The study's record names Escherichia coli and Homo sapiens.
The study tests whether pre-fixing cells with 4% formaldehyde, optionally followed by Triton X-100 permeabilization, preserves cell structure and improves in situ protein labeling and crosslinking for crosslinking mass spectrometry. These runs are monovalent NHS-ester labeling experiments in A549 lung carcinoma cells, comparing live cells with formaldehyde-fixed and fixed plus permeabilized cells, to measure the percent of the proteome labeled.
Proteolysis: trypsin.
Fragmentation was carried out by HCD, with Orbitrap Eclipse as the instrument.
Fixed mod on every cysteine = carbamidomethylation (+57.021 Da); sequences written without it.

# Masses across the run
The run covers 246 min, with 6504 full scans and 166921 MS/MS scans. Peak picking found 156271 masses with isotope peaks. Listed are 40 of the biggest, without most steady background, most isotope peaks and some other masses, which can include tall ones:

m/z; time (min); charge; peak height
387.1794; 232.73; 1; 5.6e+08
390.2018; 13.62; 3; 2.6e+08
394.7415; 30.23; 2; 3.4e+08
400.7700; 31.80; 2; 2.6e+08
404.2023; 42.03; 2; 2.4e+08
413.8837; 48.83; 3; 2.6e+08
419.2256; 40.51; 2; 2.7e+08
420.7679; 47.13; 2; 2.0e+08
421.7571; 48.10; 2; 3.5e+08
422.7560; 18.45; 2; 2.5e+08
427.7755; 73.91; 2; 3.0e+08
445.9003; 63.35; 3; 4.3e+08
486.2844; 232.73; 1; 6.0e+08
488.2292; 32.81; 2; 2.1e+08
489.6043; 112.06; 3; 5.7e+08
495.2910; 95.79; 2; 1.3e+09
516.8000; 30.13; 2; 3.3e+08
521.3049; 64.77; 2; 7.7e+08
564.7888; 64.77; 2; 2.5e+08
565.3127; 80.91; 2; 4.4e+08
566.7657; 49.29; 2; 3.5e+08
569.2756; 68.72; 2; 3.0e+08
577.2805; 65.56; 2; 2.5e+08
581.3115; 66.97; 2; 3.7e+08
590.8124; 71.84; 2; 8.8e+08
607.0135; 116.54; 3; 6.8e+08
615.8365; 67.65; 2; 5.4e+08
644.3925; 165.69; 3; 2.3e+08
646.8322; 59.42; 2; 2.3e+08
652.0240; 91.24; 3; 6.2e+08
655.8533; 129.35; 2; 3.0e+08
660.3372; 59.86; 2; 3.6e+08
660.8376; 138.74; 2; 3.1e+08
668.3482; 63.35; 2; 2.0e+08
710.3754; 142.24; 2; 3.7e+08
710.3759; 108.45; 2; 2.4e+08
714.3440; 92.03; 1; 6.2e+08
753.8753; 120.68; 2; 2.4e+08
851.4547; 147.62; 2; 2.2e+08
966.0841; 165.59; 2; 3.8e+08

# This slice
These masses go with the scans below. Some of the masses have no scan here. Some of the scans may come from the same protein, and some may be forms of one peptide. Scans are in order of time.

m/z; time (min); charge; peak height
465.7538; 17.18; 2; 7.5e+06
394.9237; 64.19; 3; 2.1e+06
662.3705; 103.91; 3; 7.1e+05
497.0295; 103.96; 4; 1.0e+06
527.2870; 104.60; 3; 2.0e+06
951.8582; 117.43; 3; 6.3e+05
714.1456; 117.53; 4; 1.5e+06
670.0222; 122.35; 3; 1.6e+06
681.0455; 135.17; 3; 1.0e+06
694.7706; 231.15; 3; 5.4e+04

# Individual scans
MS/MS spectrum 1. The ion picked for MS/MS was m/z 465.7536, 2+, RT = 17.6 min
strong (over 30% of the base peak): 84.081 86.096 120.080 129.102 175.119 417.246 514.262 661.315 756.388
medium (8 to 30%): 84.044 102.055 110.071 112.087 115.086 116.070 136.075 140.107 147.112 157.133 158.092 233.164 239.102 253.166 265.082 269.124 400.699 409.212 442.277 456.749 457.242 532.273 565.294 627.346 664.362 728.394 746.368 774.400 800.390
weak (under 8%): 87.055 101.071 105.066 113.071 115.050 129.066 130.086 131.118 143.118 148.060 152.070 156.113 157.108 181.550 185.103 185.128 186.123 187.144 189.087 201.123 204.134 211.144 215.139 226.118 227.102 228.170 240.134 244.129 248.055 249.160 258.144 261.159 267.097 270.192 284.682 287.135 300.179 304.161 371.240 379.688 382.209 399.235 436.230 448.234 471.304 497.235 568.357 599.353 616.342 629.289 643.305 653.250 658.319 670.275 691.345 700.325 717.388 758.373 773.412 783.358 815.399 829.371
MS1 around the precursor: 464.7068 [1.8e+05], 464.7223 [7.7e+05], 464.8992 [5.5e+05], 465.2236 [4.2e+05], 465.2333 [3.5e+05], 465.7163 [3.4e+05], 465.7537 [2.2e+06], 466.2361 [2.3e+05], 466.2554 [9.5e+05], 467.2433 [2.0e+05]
Peak labels:
y1: 175.119
y2: 304.161
y3: 417.246
y4: 532.273
y5: 661.315
y6 2+: 409.212
b2: 270.192
b3: 399.235
b4: 514.262
b5: 627.346
b6: 756.388
y1-H2O: 157.108
y1-NH3: 158.092
y2-NH3: 287.135
y5-H2O: 643.305
y6-NH3: 800.390
y6-NH3 2+: 400.699
b2-NH3: 253.166
b3-NH3: 382.209
b4-NH3: 497.235
a3: 371.240
a5: 599.353
a6: 728.394
precursor-H2O 2+: 456.749
precursor-NH3 2+: 457.242
immonium E-H2O: 84.044
immonium L/I: 86.096
immonium E: 102.055
immonium R-NH3: 112.087
Rank 1: LREDLER
Confidence in the match: highly likely, 90%
Next best: none found

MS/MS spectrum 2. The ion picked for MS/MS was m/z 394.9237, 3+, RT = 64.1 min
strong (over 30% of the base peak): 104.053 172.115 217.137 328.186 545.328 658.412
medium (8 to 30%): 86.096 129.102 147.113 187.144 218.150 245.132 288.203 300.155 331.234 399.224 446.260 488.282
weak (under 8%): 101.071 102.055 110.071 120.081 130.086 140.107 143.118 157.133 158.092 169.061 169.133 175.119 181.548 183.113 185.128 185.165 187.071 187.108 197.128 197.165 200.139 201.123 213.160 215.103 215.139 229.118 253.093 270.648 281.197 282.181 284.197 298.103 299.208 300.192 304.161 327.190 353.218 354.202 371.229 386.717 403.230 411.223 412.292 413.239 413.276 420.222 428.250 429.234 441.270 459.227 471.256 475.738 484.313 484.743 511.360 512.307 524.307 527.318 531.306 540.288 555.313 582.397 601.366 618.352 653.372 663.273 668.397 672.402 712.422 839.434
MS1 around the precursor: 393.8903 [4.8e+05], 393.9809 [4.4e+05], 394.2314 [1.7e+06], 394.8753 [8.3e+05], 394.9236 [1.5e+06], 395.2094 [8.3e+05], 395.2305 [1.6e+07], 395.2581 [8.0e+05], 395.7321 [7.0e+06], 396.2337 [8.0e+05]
Peak labels:
y1: 175.119
y2: 304.161
y3: 488.282
y4: 601.366
y5: 672.402
b2: 200.139
b3: 299.208
b4: 412.292
b5: 511.360
b6: 582.397
y1-NH3: 158.092
y3-NH3: 471.256
b2-NH3: 183.113
b3-H2O: 281.197
b3-NH3: 282.181
immonium L/I: 86.096
immonium E: 102.055
Rank 1: KAVLVALK[+56.0262]ER
Confidence in the match: about even, 40%
Next best: none found

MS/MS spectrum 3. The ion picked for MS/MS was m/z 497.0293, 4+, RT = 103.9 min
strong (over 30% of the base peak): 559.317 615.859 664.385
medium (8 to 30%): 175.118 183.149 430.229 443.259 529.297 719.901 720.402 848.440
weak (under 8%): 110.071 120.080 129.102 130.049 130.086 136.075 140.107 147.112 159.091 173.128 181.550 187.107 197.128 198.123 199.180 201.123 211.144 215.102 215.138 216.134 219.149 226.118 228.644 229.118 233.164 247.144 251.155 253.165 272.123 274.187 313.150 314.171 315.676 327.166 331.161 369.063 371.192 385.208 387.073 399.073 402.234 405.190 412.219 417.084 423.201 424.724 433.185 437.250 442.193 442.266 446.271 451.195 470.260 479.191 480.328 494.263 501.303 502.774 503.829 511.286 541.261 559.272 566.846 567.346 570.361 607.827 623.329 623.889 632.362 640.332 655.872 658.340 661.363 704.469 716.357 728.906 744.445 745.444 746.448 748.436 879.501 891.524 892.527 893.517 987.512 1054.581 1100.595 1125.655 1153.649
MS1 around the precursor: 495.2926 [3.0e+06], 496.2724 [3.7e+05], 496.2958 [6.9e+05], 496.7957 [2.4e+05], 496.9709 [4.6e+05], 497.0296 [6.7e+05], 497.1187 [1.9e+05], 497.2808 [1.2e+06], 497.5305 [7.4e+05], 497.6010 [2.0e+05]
Peak labels:
y1: 175.118
y2: 274.187
y3: 437.250
y4: 623.329
y6: 848.440
y6 2+: 424.724
y7 2+: 502.774
y8 2+: 559.317
y9 2+: 615.859
y10 2+: 664.385
y10 3+: 443.259
y11 2+: 728.906
b2: 216.134
b3: 331.161
b4: 430.229
b5: 529.297
b6: 658.340
y7-NH3: 987.512
y7-NH3 2+: 494.263
y8-NH3: 1100.595
y10-NH3 2+: 655.872
y11-H2O 2+: 719.901
b2-H2O: 198.123
b3-H2O: 313.150
b4-H2O: 412.219
b5-H2O: 511.286
b6-H2O: 640.332
a4: 402.234
a5: 501.303
internal PL-CO: 183.149
internal DV-CO: 187.107
internal VE-CO: 201.123
internal PL: 211.144
internal DV: 215.102
internal PQ: 226.118
internal VE: 229.118
internal DVV: 314.171
internal KDVV: 442.266
internal PLLR: 480.328
immonium Y: 136.075
immonium W: 159.091
y11-H2O 2+ isotope: 720.402
Rank 1: SKDVVEPLLRPQWYVR
Confidence in the match: almost certain, 99%
Next best: none found

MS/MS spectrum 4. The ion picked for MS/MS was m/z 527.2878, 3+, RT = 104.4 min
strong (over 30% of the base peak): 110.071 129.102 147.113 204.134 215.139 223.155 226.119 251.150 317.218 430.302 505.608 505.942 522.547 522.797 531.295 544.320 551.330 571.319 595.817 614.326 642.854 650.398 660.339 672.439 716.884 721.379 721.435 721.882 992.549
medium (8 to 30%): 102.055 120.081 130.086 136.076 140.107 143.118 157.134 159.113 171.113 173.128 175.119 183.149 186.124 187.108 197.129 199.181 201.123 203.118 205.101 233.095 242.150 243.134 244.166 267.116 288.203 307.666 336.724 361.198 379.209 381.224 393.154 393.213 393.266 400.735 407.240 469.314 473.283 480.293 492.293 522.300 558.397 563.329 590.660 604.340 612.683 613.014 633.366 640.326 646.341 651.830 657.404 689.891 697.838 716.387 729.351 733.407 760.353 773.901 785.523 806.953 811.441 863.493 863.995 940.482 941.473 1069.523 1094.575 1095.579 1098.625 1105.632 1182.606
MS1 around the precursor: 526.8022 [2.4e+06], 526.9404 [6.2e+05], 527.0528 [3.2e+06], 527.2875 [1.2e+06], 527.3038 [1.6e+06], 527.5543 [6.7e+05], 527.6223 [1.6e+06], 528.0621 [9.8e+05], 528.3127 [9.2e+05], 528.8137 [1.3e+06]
Peak labels:
y1: 147.113
y2: 244.166
y3: 381.224
y4: 480.293
y5: 551.330
y6: 650.398
y7: 721.435
y10: 992.549
y11: 1105.632
b2: 243.134
b7: 760.353
y1-H2O: 129.102
y1-NH3: 130.086
y6-NH3: 633.366
y11-H2O 2+: 544.320
a2: 215.139
internal AVA: 242.150
internal VAVH: 407.240
immonium E: 102.055
immonium H: 110.071
Rank 1: IETMLGDVAVAVHPK
Confidence in the match: almost certain, 99%
Next best: none found
Another precursor seems to contribute: HLQLAIRNDEELNKLLGK, 4+, precursor 526.80. Ions: y2 204.134, b2 251.150, y3 317.218, b3 379.209, y4 430.302, b4 492.293, y5 558.397, b5 563.329, y6 672.439, y7 785.523

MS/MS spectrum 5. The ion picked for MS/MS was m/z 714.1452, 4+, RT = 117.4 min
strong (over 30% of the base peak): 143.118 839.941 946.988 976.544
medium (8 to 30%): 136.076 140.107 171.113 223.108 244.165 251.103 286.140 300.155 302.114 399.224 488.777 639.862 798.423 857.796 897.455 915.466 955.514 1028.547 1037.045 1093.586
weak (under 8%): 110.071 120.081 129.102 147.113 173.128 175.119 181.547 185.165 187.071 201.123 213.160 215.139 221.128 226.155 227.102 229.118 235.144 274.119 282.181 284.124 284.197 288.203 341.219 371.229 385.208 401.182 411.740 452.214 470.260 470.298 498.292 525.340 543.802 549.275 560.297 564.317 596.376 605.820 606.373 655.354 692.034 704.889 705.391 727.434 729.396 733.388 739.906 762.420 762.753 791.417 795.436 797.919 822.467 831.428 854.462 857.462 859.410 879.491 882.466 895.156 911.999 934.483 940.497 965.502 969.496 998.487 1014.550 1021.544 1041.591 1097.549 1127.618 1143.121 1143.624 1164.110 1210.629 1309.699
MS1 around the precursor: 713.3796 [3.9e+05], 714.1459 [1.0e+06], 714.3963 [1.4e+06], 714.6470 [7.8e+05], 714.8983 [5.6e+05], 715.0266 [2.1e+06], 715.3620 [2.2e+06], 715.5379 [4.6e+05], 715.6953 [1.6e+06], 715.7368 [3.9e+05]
Peak labels:
y1: 147.113
y2: 244.165
y5: 525.340
y6: 596.376
y8: 822.467
y8 2+: 411.740
y9: 879.491
y10: 976.544
y10 2+: 488.777
y18 2+: 911.999
y19 2+: 955.514
y20 2+: 1037.045
y21 2+: 1093.586
y21 3+: 729.396
y22 2+: 1143.121
y22 3+: 762.420
y23 3+: 795.436
y25 3+: 857.462
y26 3+: 895.156
b2: 171.113
b3: 284.197
b4: 341.219
b5: 470.260
y1-H2O: 129.102
y2-H2O: 226.155
y11-H2O 2+: 543.802
a2: 143.118
internal PAL: 282.181
internal GPE: 284.124
internal GEV: 286.140
internal LGE: 300.155
internal GEVV: 385.208
internal VLGE: 399.224
internal PGPEA: 452.214
immonium H: 110.071
immonium Y: 136.076
y22 3+ isotope: 762.753
y25 3+ isotope: 857.796
y22 2+ isotope: 1143.624
Rank 1: AVLGEVVLYSGARPLSHQPGPEAPALPK
Confidence in the match: almost certain, 99%
Next best: none found

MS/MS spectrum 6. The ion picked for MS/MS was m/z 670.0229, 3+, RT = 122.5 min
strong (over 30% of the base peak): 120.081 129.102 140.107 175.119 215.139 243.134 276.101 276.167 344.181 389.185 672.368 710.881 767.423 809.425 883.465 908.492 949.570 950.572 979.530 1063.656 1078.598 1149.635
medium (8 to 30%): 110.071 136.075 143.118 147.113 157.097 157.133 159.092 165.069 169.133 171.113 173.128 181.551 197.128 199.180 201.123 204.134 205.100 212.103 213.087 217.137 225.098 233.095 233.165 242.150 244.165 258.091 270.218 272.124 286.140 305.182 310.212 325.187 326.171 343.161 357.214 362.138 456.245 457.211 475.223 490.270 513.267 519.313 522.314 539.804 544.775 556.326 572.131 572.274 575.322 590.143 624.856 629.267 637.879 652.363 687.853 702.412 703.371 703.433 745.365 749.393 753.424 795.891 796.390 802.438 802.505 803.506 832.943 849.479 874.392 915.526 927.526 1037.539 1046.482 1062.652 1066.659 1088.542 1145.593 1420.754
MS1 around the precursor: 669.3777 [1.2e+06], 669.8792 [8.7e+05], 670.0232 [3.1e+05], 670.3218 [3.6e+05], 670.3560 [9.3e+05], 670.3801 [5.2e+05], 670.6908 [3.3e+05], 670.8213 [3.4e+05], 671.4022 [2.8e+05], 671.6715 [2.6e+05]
Compared with scan 4, the neutral mass is about 428.21 Da heavier. Shared peaks include that scan's b2. Shifted by that mass: that scan's y2 to 672.368 (y5 here), y3 to 809.425 (y6 here), y4 to 908.492 (y7 here), y5 to 979.530 (y8 here), y6 to 1078.598 (y9 here).
Peak labels:
y1: 175.119
y2: 276.167
y5: 672.368
y6: 809.425
y7: 908.492
y8: 979.530
y8 2+: 490.270
y9: 1078.598
y9 2+: 539.804
y10: 1149.635
y11 2+: 624.856
y13: 1420.754
y13 2+: 710.881
y14 2+: 767.423
y15 2+: 832.943
y16 2+: 883.465
b2: 243.134
b3: 344.181
b4: 475.223
b3-H2O: 326.171
b4-H2O: 457.211
a2: 215.139
internal LG-CO: 143.118
internal LG: 171.113
internal TM-CO: 205.100
internal TM: 233.095
internal AVA: 242.150
internal GDV: 272.124
internal LGD: 286.140
internal GDVA: 343.161
internal ETM: 362.138
immonium H: 110.071
Rank 1: IETMLGDVAVAVHPK[+56.0262]DTR
Confidence in the match: more likely than not, 75%
Next best: none found

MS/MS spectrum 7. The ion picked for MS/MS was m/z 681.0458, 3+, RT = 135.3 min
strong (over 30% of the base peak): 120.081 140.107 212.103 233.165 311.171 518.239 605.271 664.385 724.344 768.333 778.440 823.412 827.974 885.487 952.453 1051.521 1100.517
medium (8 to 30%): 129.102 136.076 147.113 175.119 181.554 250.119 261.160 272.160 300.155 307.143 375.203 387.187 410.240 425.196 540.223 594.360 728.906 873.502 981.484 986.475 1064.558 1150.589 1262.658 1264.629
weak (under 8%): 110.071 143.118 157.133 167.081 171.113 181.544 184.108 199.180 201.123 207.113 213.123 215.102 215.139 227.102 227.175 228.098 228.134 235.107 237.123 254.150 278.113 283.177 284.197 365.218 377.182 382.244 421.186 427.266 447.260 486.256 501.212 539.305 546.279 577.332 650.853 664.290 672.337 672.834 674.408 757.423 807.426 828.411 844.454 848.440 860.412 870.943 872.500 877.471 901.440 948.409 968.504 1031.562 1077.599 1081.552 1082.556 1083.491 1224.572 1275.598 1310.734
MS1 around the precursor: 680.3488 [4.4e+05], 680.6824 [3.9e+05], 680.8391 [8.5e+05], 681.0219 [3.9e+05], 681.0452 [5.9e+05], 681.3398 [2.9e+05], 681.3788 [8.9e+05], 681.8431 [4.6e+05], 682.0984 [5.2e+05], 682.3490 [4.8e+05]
Peak labels:
y1: 175.119
y6: 848.440
y10 2+: 664.385
y11 2+: 728.906
y12 2+: 778.440
y13 2+: 827.974
y14 2+: 885.487
b2: 272.160
b3: 387.187
b4: 486.256
y10-NH3: 1310.734
b2-H2O: 254.150
immonium Y: 136.076
Rank 1: SK[+56.0262]DVVEPLLRPQWYVR
Confidence in the match: about even, 40%
Next best: none found

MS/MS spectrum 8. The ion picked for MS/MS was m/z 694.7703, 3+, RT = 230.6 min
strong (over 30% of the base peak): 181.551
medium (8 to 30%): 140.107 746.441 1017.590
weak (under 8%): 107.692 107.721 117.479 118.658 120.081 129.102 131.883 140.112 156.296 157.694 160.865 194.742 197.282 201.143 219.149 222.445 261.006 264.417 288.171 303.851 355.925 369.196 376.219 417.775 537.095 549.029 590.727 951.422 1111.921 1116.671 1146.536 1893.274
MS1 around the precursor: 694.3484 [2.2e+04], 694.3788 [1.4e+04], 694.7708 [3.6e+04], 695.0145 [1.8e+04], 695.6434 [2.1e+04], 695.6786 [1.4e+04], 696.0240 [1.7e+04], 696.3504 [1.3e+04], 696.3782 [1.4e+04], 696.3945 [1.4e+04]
Peak labels:
y3 2+: 201.143
b2 2+: 129.102
Rank 1: KKPKVPVHAVLTATNPLIR
Confidence in the match: about even, 60%
Next best: none found

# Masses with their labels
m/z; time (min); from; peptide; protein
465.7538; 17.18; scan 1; LREDLER; -
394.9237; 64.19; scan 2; KAVLVALK[+56.0262]ER (only a guess); VARS1, if the peptide is right
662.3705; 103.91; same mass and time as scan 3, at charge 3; SKDVVEPLLRPQWYVR; VARS1
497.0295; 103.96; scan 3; SKDVVEPLLRPQWYVR; VARS1
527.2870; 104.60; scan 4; IETMLGDVAVAVHPK; VARS1
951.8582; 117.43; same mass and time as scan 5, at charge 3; AVLGEVVLYSGARPLSHQPGPEAPALPK; VARS1
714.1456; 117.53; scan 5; AVLGEVVLYSGARPLSHQPGPEAPALPK; VARS1
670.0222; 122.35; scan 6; IETMLGDVAVAVHPK[+56.0262]DTR (uncertain); VARS1, if the peptide is right
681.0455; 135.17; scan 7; SK[+56.0262]DVVEPLLRPQWYVR (only a guess); VARS1, if the peptide is right
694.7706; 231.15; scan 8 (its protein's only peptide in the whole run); KKPKVPVHAVLTATNPLIR (uncertain); yecE, if the peptide is right (rests on one peptide)

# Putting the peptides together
- Scans 3, 4 and 5: 3 peptides of Valine--tRNA ligase (VARS1, P26640). These scans cover residues 202-229, 538-552 and 666-681 of its 1264 residues. Scans 2, 6 and 7 may belong here too.